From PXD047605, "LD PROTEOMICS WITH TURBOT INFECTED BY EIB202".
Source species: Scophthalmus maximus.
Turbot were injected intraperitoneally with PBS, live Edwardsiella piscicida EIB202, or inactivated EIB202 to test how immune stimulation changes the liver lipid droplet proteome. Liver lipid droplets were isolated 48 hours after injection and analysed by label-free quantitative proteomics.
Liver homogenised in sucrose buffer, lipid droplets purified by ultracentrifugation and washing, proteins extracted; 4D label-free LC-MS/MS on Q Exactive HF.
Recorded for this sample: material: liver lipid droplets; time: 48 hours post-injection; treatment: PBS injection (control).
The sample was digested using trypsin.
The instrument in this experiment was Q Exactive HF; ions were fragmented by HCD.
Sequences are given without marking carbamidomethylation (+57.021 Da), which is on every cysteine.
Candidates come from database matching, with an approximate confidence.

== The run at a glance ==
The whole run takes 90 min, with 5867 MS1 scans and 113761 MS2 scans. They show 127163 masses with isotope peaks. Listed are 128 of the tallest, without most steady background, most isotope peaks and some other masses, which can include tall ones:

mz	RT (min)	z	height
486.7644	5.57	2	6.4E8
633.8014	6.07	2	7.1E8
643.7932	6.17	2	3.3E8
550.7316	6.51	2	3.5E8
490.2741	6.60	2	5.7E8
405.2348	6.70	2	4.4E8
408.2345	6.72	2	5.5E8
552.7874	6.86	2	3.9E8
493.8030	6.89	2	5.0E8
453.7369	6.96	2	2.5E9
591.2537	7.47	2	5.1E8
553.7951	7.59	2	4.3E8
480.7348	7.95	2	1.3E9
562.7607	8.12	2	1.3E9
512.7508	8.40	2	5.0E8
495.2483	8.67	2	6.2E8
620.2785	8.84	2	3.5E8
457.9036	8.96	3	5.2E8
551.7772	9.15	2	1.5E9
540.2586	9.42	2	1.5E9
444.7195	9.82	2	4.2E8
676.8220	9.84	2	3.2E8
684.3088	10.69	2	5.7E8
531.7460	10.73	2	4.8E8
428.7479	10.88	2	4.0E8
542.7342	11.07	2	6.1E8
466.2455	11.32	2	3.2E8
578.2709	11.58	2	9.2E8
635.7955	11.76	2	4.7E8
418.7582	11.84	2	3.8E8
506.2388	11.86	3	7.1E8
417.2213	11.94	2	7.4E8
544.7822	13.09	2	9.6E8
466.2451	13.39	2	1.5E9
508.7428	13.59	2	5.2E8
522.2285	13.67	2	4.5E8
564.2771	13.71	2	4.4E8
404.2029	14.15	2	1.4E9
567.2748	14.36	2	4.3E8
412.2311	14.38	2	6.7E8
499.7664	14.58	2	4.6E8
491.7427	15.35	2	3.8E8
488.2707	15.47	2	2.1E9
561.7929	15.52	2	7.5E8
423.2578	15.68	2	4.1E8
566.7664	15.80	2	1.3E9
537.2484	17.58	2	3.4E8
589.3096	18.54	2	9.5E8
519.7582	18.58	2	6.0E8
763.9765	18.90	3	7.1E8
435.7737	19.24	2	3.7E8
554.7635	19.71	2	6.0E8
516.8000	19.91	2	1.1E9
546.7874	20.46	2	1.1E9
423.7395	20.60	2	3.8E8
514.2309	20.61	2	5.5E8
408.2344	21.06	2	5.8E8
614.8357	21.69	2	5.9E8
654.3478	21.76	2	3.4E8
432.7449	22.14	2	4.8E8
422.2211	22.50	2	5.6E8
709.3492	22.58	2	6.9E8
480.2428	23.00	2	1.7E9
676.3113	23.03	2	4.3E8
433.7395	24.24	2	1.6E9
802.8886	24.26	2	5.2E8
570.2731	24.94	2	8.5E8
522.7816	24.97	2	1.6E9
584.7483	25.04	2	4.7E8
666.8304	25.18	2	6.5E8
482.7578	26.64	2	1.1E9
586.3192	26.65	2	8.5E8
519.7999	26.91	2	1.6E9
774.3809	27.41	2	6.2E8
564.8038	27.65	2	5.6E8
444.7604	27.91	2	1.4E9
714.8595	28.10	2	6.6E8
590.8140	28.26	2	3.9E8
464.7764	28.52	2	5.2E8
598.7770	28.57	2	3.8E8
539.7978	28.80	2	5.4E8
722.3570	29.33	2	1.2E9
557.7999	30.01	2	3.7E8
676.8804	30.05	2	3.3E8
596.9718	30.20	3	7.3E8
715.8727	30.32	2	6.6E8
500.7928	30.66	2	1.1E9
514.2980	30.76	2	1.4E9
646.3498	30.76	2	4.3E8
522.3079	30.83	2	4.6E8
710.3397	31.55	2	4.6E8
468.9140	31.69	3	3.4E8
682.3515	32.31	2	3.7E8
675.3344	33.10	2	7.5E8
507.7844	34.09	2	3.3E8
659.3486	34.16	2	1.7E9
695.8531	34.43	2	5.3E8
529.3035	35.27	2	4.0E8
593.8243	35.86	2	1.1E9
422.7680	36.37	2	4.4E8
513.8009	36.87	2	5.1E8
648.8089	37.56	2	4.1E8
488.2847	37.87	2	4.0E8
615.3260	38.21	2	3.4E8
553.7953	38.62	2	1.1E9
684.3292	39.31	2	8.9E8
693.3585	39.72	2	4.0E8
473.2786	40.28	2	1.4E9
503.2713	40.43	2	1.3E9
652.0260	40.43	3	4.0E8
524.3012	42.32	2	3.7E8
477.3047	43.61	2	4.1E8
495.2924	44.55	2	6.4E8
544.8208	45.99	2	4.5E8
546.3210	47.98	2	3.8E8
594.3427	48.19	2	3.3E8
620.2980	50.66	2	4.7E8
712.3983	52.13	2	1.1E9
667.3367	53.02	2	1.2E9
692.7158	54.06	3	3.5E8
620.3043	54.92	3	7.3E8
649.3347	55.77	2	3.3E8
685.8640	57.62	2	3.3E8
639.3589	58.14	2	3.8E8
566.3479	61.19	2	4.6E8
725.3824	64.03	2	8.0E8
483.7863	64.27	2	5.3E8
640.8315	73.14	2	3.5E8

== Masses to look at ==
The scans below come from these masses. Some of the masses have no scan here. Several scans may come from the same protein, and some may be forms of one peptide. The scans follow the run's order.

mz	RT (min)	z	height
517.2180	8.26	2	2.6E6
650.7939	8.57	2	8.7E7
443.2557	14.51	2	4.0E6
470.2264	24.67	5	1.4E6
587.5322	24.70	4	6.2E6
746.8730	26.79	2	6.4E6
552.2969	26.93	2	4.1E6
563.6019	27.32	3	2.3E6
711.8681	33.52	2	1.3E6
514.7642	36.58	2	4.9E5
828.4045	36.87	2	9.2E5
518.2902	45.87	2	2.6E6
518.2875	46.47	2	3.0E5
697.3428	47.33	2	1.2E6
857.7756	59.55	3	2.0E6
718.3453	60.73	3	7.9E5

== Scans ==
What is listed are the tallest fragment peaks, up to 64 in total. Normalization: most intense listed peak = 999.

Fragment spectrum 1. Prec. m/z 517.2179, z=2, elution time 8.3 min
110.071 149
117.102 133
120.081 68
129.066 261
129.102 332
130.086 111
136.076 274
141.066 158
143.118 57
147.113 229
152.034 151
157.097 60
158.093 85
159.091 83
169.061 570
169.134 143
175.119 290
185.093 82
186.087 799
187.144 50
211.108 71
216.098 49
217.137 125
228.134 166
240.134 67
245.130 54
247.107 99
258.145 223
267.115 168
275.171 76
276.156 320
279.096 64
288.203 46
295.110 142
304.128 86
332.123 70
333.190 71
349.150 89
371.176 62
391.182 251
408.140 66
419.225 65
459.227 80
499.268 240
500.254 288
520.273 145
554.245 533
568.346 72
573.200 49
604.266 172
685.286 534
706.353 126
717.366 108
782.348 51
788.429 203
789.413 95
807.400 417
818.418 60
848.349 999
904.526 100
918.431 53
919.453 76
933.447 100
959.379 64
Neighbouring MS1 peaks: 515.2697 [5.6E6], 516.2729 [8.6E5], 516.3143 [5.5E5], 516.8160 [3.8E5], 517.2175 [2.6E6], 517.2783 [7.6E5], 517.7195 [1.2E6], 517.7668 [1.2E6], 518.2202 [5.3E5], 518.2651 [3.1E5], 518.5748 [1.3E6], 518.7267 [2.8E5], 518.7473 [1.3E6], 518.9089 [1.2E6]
Ions assigned:
y1-H2O 129.102
y1-NH3 130.086
imm Y 136.076
y1 147.113
a2 158.093
b2-NH3 169.061
b2 186.087
y2-H2O 258.145
YM-CO internal 267.115
y2 276.156
YD internal 279.096
YM internal 295.110
b3-NH3 332.123
b3 349.150
y3 391.182
YDE internal 408.140
y4 554.245
YMYD internal 573.200
y5 685.286
y6 848.349
y7-NH3 959.379
ID: GQYMYDEK
Estimated confidence: confident
Other contenders: none
From: Ethanolamine-phosphate phospho-lyase (F2P81_018481, A0A6A4S2D6)
Probably co-isolated: VQTWTGQSK (2+), giving b2 228.134, y4 419.225, y5 520.273, y6 706.353, y7 807.400

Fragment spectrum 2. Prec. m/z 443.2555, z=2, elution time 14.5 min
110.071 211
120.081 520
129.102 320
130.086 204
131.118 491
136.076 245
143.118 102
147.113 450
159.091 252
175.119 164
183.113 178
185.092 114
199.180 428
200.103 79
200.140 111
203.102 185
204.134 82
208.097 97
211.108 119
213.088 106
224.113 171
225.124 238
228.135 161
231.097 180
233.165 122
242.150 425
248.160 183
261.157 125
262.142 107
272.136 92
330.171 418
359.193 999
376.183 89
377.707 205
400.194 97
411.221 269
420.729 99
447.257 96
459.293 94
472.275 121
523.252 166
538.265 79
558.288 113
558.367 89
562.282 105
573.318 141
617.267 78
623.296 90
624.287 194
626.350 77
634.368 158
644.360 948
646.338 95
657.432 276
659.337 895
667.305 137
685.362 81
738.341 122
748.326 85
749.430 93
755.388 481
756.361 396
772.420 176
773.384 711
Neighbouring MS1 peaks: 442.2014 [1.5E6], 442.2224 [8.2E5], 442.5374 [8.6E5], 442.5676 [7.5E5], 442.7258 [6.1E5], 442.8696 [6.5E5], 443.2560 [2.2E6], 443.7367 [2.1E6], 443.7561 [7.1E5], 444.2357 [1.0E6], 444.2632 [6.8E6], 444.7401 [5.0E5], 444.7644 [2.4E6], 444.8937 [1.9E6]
Ions assigned:
y1-H2O 129.102
y1-NH3 130.086
y1 147.113
b2-NH3 225.124
b2 242.150
y2 262.142
y3 359.193
y7-H2O²⁺ 377.707
y4 472.275
y5 573.318
y6-H2O 626.350
y6 644.360
y7-NH3 755.388
y7 772.420
ID: LQATLPDK
Estimated confidence: confident
Other contenders: none
From: Ethanolamine-phosphate phospho-lyase (F2P81_018481, A0A6A4S2D6)

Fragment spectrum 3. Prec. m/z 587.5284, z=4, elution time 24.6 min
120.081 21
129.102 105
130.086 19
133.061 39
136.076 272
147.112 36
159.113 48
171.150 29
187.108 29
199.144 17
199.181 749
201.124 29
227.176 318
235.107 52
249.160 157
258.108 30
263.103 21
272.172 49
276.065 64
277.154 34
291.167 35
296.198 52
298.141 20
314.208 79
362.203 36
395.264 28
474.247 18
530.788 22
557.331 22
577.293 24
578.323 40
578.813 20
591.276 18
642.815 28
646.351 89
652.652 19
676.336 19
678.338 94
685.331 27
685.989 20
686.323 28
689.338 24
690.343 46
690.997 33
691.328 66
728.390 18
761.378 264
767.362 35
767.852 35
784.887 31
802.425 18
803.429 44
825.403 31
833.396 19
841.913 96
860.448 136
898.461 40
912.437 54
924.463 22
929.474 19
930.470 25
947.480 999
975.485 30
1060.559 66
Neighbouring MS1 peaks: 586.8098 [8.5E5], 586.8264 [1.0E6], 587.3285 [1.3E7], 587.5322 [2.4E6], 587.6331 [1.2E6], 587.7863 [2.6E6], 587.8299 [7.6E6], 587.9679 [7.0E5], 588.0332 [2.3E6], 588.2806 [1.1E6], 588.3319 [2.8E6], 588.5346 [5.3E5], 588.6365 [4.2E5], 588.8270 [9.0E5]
Ions assigned:
y1-H2O 129.102
y1-NH3 130.086
imm Y 136.076
y1 147.112
a2 249.160
b2 277.154
y5 557.331
y11²⁺ 642.815
y17³⁺ 652.652
y12²⁺ 678.338
y18³⁺ 690.997
y18³⁺ 13C 691.328
y14²⁺ 784.887
y15-NH3²⁺ 833.396
y15²⁺ 841.913
y16²⁺ 898.461
ID: YLDCINNVAHVGHCHPDVVK
Estimated confidence: probable
Other contenders: none
From: Ethanolamine-phosphate phospho-lyase (F2P81_018481, A0A6A4S2D6)
Probably co-isolated: IISVDGNLASGK (2+), giving b2 227.176, y3 291.167, b3 314.208, y4 362.203, y7 646.351, y8 761.378, y9 860.448, y10 947.480, y11 1060.559

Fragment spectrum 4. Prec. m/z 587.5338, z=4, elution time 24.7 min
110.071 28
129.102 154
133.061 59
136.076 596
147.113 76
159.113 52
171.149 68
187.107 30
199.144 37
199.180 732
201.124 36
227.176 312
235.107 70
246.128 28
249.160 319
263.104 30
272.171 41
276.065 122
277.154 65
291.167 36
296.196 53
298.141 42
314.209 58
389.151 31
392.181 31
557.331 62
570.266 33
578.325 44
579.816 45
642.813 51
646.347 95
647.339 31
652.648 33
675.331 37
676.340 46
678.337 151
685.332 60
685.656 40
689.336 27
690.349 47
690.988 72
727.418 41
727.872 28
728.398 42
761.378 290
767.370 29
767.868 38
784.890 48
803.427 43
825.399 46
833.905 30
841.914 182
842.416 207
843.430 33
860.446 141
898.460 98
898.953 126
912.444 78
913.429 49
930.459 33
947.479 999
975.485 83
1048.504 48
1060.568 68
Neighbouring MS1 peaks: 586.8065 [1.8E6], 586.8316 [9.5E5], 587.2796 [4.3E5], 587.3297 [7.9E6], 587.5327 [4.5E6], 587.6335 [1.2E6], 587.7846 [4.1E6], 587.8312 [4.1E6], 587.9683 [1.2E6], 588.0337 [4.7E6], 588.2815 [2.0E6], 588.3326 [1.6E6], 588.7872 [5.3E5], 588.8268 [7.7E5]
Same precursor as scan 3 and at about the same time. Shared peaks include scan 3's y5, y11²⁺, y12²⁺, y14²⁺, y15²⁺, y16²⁺, y17³⁺ and y18³⁺.
Ions assigned:
imm H 110.071
y1-H2O 129.102
imm Y 136.076
y1 147.113
a2 249.160
b2 277.154
LDC internal 389.151
b3 392.181
y5 557.331
y11²⁺ 642.813
y17³⁺ 652.648
y12²⁺ 678.337
y18³⁺ 690.988
y13²⁺ 727.872
y14²⁺ 784.890
y15²⁺ 841.914
y15²⁺ 13C 842.416
y16²⁺ 898.460
y9 1048.504
ID: YLDCINNVAHVGHCHPDVVK
Estimated confidence: confident
Other contenders: none
From: Ethanolamine-phosphate phospho-lyase (F2P81_018481, A0A6A4S2D6)
Probably co-isolated: IISVDGNLASGK (2+), giving b2 227.176, y3 291.167, b3 314.209, y7 646.347, y8 761.378, y9 860.446, y10 947.479, y11 1060.568

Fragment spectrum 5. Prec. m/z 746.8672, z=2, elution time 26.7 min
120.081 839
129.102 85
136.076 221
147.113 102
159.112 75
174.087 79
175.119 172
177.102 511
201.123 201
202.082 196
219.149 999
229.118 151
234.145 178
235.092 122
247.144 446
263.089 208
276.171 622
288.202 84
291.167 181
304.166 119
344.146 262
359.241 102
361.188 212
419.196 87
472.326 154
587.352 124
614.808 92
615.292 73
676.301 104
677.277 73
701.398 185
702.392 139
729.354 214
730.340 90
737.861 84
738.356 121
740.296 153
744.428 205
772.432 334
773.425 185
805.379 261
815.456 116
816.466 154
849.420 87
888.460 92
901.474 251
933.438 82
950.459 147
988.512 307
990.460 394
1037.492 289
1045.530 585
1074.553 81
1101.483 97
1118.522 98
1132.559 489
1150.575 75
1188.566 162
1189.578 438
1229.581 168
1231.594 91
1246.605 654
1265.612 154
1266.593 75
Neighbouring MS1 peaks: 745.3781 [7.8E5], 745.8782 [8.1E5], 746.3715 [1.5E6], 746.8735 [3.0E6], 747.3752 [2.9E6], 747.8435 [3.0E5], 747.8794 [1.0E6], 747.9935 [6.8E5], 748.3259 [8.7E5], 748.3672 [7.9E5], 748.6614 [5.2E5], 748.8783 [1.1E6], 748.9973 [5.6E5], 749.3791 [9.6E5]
Ions assigned:
imm F 120.081
NS-CO internal 174.087
y1 175.119
DL-CO internal 201.123
NS internal 202.082
a2 219.149
DL internal 229.118
b2 247.144
y2 288.202
y3 359.241
b3 361.188
y4 472.326
y5 587.352
y12-NH3²⁺ 615.292
y6 701.398
parent-NH3²⁺ 738.356
y7 772.432
y8 901.474
y9 988.512
y10 1045.530
y11 1132.559
y12-NH3 1229.581
y12 1246.605
ID: FVNSGSEANDLALR
Estimated confidence: probable
Other contenders: none
From: Ethanolamine-phosphate phospho-lyase (F2P81_018481, A0A6A4S2D6)

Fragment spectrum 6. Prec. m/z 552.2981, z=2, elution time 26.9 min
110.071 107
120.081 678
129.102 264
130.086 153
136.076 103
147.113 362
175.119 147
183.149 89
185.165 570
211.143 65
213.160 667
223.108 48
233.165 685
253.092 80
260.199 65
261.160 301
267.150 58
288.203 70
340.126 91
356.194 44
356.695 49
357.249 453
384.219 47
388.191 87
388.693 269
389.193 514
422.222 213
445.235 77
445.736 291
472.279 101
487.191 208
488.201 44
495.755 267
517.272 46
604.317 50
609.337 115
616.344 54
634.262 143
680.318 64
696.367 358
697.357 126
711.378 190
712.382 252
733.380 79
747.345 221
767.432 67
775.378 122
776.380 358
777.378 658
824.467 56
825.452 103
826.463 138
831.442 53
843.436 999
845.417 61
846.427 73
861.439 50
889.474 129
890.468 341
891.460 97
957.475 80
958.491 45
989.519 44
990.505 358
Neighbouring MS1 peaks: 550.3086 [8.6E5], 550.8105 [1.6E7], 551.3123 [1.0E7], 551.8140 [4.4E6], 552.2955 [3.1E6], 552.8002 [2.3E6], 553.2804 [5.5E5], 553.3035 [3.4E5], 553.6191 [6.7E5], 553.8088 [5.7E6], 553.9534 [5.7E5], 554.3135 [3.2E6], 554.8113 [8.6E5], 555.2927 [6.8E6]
Ions assigned:
imm H 110.071
imm F 120.081
y1-H2O 129.102
y1-NH3 130.086
y1 147.113
PI-CO internal 183.149
PI internal 211.143
a2 233.165
HD internal 253.092
y2 260.199
b2 261.160
SHD internal 340.126
y3 357.249
y7²⁺ 422.222
y4 472.279
FSHD internal 487.191
y8²⁺ 495.755
y5 609.337
y6 696.367
b6 747.345
y7 843.436
b8 957.475
y8 990.505
ID: IFFSHDPIK
Estimated confidence: confident
Other contenders: none
From: Ethanolamine-phosphate phospho-lyase (F2P81_018481, A0A6A4S2D6)

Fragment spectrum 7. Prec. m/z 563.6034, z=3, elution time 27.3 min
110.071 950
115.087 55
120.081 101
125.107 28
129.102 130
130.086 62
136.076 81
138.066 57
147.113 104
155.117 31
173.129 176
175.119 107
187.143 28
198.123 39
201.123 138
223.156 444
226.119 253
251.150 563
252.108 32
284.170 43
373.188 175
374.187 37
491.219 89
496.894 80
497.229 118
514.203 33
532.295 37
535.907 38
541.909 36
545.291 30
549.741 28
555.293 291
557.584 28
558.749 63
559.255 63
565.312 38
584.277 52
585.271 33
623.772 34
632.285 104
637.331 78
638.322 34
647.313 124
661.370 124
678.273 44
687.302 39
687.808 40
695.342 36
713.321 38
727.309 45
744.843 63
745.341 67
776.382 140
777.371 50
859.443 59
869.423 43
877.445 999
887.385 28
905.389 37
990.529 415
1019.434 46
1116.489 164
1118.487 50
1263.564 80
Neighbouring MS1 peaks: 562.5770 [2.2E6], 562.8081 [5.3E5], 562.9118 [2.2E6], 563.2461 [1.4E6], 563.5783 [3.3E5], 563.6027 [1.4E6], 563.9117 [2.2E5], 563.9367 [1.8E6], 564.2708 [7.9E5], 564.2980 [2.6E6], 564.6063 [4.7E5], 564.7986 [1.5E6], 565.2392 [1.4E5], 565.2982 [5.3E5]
Ions assigned:
imm H 110.071
imm F 120.081
y1-H2O 129.102
y1-NH3 130.086
y1 147.113
a2 173.129
b2 201.123
y2 284.170
PQF internal 373.188
y12³⁺ 496.894
y12³⁺ 13C 497.229
y4 532.295
y9-H2O²⁺ 549.741
b5-H2O 555.293
y9²⁺ 558.749
y9²⁺ 13C 559.255
PQFPN internal 584.277
y10-NH3²⁺ 623.772
y10²⁺ 632.285
y5 647.313
y11-H2O²⁺ 687.302
y11-NH3²⁺ 687.808
PQFPNE internal 713.321
y12²⁺ 744.843
y12²⁺ 13C 745.341
y7-H2O 887.385
y7 905.389
y8 1019.434
y9 1116.489
y10 1263.564
ID: LSPQFPNEEDTFHK
Estimated confidence: confident
Other contenders: none
From: Translation initiation factor eIF2B subunit beta (F2P81_024149, A0A2U9CVG4)
Probably co-isolated: HLTDEMLLR (2+), giving y1 175.119, b2 251.150, y5 661.370, b6 727.309, y7 877.445, y8 990.529

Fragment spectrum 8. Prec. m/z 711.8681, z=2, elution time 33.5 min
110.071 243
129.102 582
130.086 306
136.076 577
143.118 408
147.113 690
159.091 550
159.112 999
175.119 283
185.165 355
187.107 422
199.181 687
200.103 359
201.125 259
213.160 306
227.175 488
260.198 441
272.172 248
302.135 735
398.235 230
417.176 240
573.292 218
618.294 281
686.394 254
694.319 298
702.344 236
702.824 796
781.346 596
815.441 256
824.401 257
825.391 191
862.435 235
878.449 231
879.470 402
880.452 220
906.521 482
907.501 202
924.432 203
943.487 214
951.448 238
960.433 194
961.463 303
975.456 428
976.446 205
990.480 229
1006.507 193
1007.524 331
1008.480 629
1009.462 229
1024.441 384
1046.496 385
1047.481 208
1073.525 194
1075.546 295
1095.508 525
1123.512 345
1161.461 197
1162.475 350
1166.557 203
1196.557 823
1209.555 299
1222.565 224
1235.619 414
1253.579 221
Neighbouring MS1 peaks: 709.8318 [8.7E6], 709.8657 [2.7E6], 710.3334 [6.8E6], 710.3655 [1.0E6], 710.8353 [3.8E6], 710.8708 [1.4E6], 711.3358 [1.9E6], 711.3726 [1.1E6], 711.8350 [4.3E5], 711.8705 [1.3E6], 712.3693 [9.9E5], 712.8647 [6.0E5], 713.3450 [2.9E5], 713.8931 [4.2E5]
Ions assigned:
y1 175.119
a2 199.181
b2 227.175
y5 694.319
y6 781.346
y8 951.448
y9-H2O 990.480
y9 1008.480
y10 1095.508
y11 1196.557
ID: LLTSGGLSEENFR
Estimated confidence: confident
Other contenders: none
From: Translation initiation factor eIF2B subunit beta (F2P81_024149, A0A2U9CVG4)

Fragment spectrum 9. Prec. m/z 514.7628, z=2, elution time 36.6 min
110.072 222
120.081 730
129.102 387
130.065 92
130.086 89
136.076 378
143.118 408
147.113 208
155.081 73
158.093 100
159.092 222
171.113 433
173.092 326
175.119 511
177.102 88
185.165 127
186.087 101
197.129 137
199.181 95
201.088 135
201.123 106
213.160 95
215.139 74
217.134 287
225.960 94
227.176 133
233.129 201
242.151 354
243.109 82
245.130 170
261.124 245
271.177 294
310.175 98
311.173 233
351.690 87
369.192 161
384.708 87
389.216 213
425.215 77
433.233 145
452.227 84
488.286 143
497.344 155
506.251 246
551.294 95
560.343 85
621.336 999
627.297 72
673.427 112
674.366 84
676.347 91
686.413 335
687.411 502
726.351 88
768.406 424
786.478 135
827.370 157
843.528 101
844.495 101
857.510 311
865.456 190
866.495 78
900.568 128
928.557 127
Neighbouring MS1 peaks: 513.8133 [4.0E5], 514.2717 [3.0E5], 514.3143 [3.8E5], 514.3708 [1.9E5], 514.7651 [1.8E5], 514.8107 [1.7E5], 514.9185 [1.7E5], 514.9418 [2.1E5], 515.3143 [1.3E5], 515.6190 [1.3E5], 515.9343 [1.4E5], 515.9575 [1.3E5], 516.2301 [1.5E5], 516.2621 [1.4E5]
Ions assigned:
imm F 120.081
imm Y 136.076
y1-NH3 158.093
y1 175.119
a2 233.129
b2 261.124
y5²⁺ 311.173
y6²⁺ 384.708
y3 425.215
y7²⁺ 433.233
parent-NH3²⁺ 506.251
y5 621.336
y6 768.406
y7 865.456
ID: YPFPVSYR
Estimated confidence: likely
Other contenders: none
From: C3/C5 convertase (si:ch1073-280e3.1, A0A8D2ZDQ9), if the peptide is right

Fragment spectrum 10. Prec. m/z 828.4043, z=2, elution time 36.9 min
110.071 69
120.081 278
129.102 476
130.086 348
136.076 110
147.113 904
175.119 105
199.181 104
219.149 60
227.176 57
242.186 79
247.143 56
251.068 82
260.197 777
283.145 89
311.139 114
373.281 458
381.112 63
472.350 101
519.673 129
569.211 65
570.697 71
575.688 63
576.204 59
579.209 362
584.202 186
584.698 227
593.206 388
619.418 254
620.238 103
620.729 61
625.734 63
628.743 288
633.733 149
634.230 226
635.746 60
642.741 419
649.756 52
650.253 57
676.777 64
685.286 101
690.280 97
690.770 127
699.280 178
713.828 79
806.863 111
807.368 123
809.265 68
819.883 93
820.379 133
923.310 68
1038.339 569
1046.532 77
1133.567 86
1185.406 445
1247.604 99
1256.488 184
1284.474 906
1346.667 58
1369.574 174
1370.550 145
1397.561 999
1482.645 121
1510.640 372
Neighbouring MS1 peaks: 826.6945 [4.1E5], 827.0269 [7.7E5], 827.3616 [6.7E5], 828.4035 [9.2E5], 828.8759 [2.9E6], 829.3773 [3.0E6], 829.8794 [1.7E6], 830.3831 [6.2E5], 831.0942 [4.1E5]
Ions assigned: no ion series assigned
ID: no peptide assigned

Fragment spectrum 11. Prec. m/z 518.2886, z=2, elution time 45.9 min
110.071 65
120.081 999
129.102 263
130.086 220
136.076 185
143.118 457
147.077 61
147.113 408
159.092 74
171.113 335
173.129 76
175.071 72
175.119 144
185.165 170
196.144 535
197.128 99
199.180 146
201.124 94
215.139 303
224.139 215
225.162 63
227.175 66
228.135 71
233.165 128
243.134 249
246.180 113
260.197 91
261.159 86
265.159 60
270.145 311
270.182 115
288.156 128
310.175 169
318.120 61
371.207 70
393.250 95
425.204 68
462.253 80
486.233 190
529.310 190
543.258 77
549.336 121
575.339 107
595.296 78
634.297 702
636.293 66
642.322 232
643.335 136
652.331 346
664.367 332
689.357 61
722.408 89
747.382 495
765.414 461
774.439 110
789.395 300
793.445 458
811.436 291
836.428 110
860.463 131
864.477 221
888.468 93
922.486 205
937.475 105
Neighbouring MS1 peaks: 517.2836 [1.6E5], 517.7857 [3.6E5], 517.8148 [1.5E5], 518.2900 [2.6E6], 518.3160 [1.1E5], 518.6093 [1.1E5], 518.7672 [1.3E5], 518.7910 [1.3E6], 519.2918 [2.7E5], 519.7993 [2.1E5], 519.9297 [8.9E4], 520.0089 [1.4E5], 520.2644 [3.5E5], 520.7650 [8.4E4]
Ions assigned:
imm F 120.081
y1-H2O 129.102
y1-NH3 130.086
y1 147.113
a2 215.139
b2 243.134
y2 260.197
y4 462.253
y5 575.339
y6 722.408
y7 793.445
y8 922.486
ID: IEAFLSDLK
Estimated confidence: confident
Other contenders: none
From: Translation initiation factor eIF2B subunit beta (F2P81_024149, A0A2U9CVG4)

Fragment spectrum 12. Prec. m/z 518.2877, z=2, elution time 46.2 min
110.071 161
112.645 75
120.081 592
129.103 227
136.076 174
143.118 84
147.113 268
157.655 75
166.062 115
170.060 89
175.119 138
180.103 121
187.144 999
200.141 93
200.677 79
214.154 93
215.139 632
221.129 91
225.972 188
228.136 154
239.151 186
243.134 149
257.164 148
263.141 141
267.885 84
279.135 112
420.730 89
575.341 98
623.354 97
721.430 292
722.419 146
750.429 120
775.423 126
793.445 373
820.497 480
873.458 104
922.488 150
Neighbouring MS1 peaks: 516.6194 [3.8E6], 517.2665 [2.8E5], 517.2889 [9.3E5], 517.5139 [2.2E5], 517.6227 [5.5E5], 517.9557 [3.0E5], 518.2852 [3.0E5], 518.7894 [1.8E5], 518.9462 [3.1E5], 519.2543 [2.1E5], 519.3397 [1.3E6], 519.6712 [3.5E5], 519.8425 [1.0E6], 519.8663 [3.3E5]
Same precursor as scan 11 and at about the same time. Recurring here: scan 11's b2, y1, y5, y7 and y8.
Ions assigned:
imm F 120.081
y1-H2O 129.103
y1 147.113
a2 215.139
b2 243.134
y5 575.341
y7 793.445
y8 922.488
ID: IEAFLSDLK
Estimated confidence: confident
Other contenders: none
From: Translation initiation factor eIF2B subunit beta (F2P81_024149, A0A2U9CVG4)

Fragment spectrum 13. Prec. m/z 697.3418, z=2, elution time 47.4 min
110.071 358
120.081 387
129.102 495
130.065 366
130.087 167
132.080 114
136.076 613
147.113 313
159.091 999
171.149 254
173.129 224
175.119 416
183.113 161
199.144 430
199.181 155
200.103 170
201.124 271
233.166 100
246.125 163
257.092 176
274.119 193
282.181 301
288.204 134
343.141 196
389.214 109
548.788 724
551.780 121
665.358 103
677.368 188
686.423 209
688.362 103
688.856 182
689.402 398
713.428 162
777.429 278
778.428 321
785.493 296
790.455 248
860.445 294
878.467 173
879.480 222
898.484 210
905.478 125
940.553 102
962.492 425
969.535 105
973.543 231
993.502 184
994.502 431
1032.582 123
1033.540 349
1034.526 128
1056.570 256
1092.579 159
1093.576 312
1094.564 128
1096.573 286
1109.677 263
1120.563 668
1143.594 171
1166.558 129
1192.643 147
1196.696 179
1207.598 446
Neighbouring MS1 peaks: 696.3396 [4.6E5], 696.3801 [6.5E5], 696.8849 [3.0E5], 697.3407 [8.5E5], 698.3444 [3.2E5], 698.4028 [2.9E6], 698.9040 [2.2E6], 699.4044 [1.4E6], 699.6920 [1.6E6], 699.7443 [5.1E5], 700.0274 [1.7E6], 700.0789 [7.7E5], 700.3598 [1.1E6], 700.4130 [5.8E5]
Ions assigned:
imm W 159.091
y1 175.119
a2 246.125
b2 274.119
y2 288.204
b3-H2O 343.141
y10-H2O²⁺ 551.780
y5 677.368
y6 790.455
y7 905.478
y8 962.492
y9-CH4SO 969.535
y9 1033.540
y10-CH4SO 1056.570
y10 1120.563
y11 1207.598
ID: WSSAGDLM(ox)EIIR
Estimated confidence: confident
Other contenders: none
From: Translation initiation factor eIF2B subunit beta (F2P81_024149, A0A2U9CVG4)

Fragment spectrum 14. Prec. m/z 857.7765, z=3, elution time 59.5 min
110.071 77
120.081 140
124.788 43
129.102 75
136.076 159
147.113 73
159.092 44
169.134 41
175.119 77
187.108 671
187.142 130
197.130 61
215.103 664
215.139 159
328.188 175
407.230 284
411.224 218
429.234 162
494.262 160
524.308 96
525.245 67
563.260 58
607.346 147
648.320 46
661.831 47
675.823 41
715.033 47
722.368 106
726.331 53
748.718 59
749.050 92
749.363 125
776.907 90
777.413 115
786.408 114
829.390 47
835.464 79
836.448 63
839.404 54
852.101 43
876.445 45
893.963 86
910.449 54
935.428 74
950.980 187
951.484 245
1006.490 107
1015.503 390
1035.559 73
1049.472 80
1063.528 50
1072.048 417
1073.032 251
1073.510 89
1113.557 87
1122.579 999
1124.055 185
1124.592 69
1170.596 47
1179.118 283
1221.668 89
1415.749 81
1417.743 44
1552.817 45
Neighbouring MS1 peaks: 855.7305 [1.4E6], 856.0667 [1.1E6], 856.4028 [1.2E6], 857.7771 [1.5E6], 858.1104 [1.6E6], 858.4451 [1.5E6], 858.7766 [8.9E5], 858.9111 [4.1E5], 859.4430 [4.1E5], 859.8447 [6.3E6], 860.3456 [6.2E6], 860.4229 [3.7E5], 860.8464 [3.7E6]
Ions assigned:
imm H 110.071
y1-H2O 129.102
imm Y 136.076
y1 147.113
a2 187.108
IT-H2O internal 197.130
b2 215.103
IT internal 215.139
b3 328.188
y3 407.230
b4-H2O 411.224
b4 429.234
y4 494.262
b5-H2O 524.308
y5 607.346
b12²⁺ 675.823
y6 722.368
y20³⁺ 748.718
y20³⁺ 13C 749.050
y14²⁺ 776.907
y14²⁺ 13C 777.413
y21³⁺ 786.408
y7 835.464
b8-NH3 839.404
parent-NH3³⁺ 852.101
y16²⁺ 893.963
y17²⁺ 950.980
y17²⁺ 13C 951.484
y18-H2O²⁺ 1006.490
y18²⁺ 1015.503
y9 1035.559
y19-NH3²⁺ 1063.528
y19²⁺ 1072.048
y20-H2O²⁺ 1113.557
y20²⁺ 1122.579
y21-NH3²⁺ 1170.596
y21²⁺ 1179.118
y11 1221.668
y13 1415.749
y14 1552.817
ID: DVITLENAYHGHVSSLIDISPYK
Estimated confidence: confident
Other contenders: none
From: Ethanolamine-phosphate phospho-lyase (F2P81_018481, A0A6A4S2D6)

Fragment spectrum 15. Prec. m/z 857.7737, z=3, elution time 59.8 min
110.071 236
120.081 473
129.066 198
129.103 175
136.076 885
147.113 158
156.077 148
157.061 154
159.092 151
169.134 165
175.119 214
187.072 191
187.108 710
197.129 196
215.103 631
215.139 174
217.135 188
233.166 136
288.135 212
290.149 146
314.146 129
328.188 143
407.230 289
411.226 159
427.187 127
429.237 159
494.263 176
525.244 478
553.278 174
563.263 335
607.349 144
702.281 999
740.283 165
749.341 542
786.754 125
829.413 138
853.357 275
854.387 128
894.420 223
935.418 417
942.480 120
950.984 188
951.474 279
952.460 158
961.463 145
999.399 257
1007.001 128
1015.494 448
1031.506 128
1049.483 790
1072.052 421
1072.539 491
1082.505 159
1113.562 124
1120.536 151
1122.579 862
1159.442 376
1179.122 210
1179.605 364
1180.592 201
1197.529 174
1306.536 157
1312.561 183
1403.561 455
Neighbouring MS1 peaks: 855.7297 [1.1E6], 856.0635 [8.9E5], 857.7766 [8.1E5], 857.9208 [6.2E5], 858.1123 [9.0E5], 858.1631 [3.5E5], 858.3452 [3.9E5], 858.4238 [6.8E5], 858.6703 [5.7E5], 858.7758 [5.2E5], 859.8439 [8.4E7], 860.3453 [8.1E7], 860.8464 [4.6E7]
Same precursor as scan 14 and at about the same time. Recurring here: scan 14's y1, y3, y4, y5, y17²⁺, y19²⁺, y20²⁺ and y21²⁺.
Ions assigned:
imm H 110.071
y1-H2O 129.103
imm Y 136.076
y1 147.113
a2 187.108
b2 215.103
b3 328.188
y3 407.230
b4-H2O 411.226
b4 429.237
y4 494.263
y5 607.349
y17-NH3²⁺ 942.480
y17²⁺ 950.984
y18-NH3²⁺ 1007.001
y19²⁺ 1072.052
y20-H2O²⁺ 1113.562
y20²⁺ 1122.579
y21²⁺ 1179.122
ID: DVITLENAYHGHVSSLIDISPYK
Estimated confidence: probable
Other contenders: none
From: Ethanolamine-phosphate phospho-lyase (F2P81_018481, A0A6A4S2D6)

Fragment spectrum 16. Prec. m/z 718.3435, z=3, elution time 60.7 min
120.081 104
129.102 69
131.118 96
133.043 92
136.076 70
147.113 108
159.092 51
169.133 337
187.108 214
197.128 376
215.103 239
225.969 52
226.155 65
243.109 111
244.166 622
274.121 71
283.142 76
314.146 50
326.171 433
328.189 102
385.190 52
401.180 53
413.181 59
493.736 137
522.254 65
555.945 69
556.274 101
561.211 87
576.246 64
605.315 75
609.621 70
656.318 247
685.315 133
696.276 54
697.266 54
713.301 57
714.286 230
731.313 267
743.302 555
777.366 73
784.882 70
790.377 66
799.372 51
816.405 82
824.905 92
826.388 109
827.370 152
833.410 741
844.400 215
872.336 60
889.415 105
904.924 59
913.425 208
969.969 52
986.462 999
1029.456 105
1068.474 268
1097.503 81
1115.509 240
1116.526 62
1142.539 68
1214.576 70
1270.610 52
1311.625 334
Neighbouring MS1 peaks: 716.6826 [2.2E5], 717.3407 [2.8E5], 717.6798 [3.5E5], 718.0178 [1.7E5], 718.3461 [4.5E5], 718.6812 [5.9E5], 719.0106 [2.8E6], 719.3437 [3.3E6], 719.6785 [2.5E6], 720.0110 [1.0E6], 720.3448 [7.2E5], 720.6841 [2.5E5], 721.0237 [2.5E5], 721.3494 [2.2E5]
Ions assigned:
imm F 120.081
imm C(cam) 133.043
imm W 159.092
a2 187.108
b2 215.103
PGQ internal 283.142
b3 328.189
y4 605.315
y6 777.366
y13²⁺ 784.882
y14-NH3²⁺ 824.905
y14²⁺ 833.410
y15²⁺ 913.425
y16²⁺ 969.969
y8 1029.456
y9 1142.539
y10 1270.610
ID: DVLCPGQLQLDHGDFWPR
Estimated confidence: confident
Other contenders: none
From: C3/C5 convertase (si:ch1073-280e3.1, A0A8D2ZDQ9)
Probably co-isolated: NQASCLGIPVEPGFYYDPK (3+), giving y1 147.113, b2 243.109, y2 244.166, b3 314.146, b4 401.180, y4 522.254, b5 561.211, y5 685.315, b7 731.313, b8 844.400, y7 889.415, y8 986.462, y9 1115.509, y10 1214.576, y11 1311.625

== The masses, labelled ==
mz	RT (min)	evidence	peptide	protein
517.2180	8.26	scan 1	GQYMYDEK	Ethanolamine-phosphate phospho-lyase (A0A6A4S2D6)
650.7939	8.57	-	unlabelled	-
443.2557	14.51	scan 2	LQATLPDK	Ethanolamine-phosphate phospho-lyase (A0A6A4S2D6)
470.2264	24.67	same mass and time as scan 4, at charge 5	YLDCINNVAHVGHCHPDVVK	Ethanolamine-phosphate phospho-lyase (A0A6A4S2D6)
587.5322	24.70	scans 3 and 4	YLDCINNVAHVGHCHPDVVK	Ethanolamine-phosphate phospho-lyase (A0A6A4S2D6)
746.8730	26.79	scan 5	FVNSGSEANDLALR	Ethanolamine-phosphate phospho-lyase (A0A6A4S2D6)
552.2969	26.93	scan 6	IFFSHDPIK	Ethanolamine-phosphate phospho-lyase (A0A6A4S2D6)
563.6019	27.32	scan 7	LSPQFPNEEDTFHK	Translation initiation factor eIF2B subunit beta (A0A2U9CVG4)
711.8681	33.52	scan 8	LLTSGGLSEENFR	Translation initiation factor eIF2B subunit beta (A0A2U9CVG4)
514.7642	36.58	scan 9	YPFPVSYR (uncertain)	C3/C5 convertase (A0A8D2ZDQ9), if the peptide is right
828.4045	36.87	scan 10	unlabelled	-
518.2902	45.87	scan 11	IEAFLSDLK	Translation initiation factor eIF2B subunit beta (A0A2U9CVG4)
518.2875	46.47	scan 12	IEAFLSDLK	Translation initiation factor eIF2B subunit beta (A0A2U9CVG4)
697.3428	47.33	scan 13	WSSAGDLM(ox)EIIR	Translation initiation factor eIF2B subunit beta (A0A2U9CVG4)
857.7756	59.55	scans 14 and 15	DVITLENAYHGHVSSLIDISPYK	Ethanolamine-phosphate phospho-lyase (A0A6A4S2D6)
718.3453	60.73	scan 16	DVLCPGQLQLDHGDFWPR	C3/C5 convertase (A0A8D2ZDQ9)

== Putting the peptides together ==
- Scans 1, 2, 3, 4, 5, 6, 14 and 15: 6 peptides of Ethanolamine-phosphate phospho-lyase (F2P81_018481, A0A6A4S2D6). These scans cover residues 616-624, 630-637, 641-660, 687-694, 700-713 and 723-745 of its 1051 residues.
- Scans 7, 8, 11, 12 and 13: 4 peptides of Translation initiation factor eIF2B subunit beta (F2P81_024149, A0A2U9CVG4). These scans cover residues 14-22, 54-65, 115-127 and 278-291 of its 355 residues.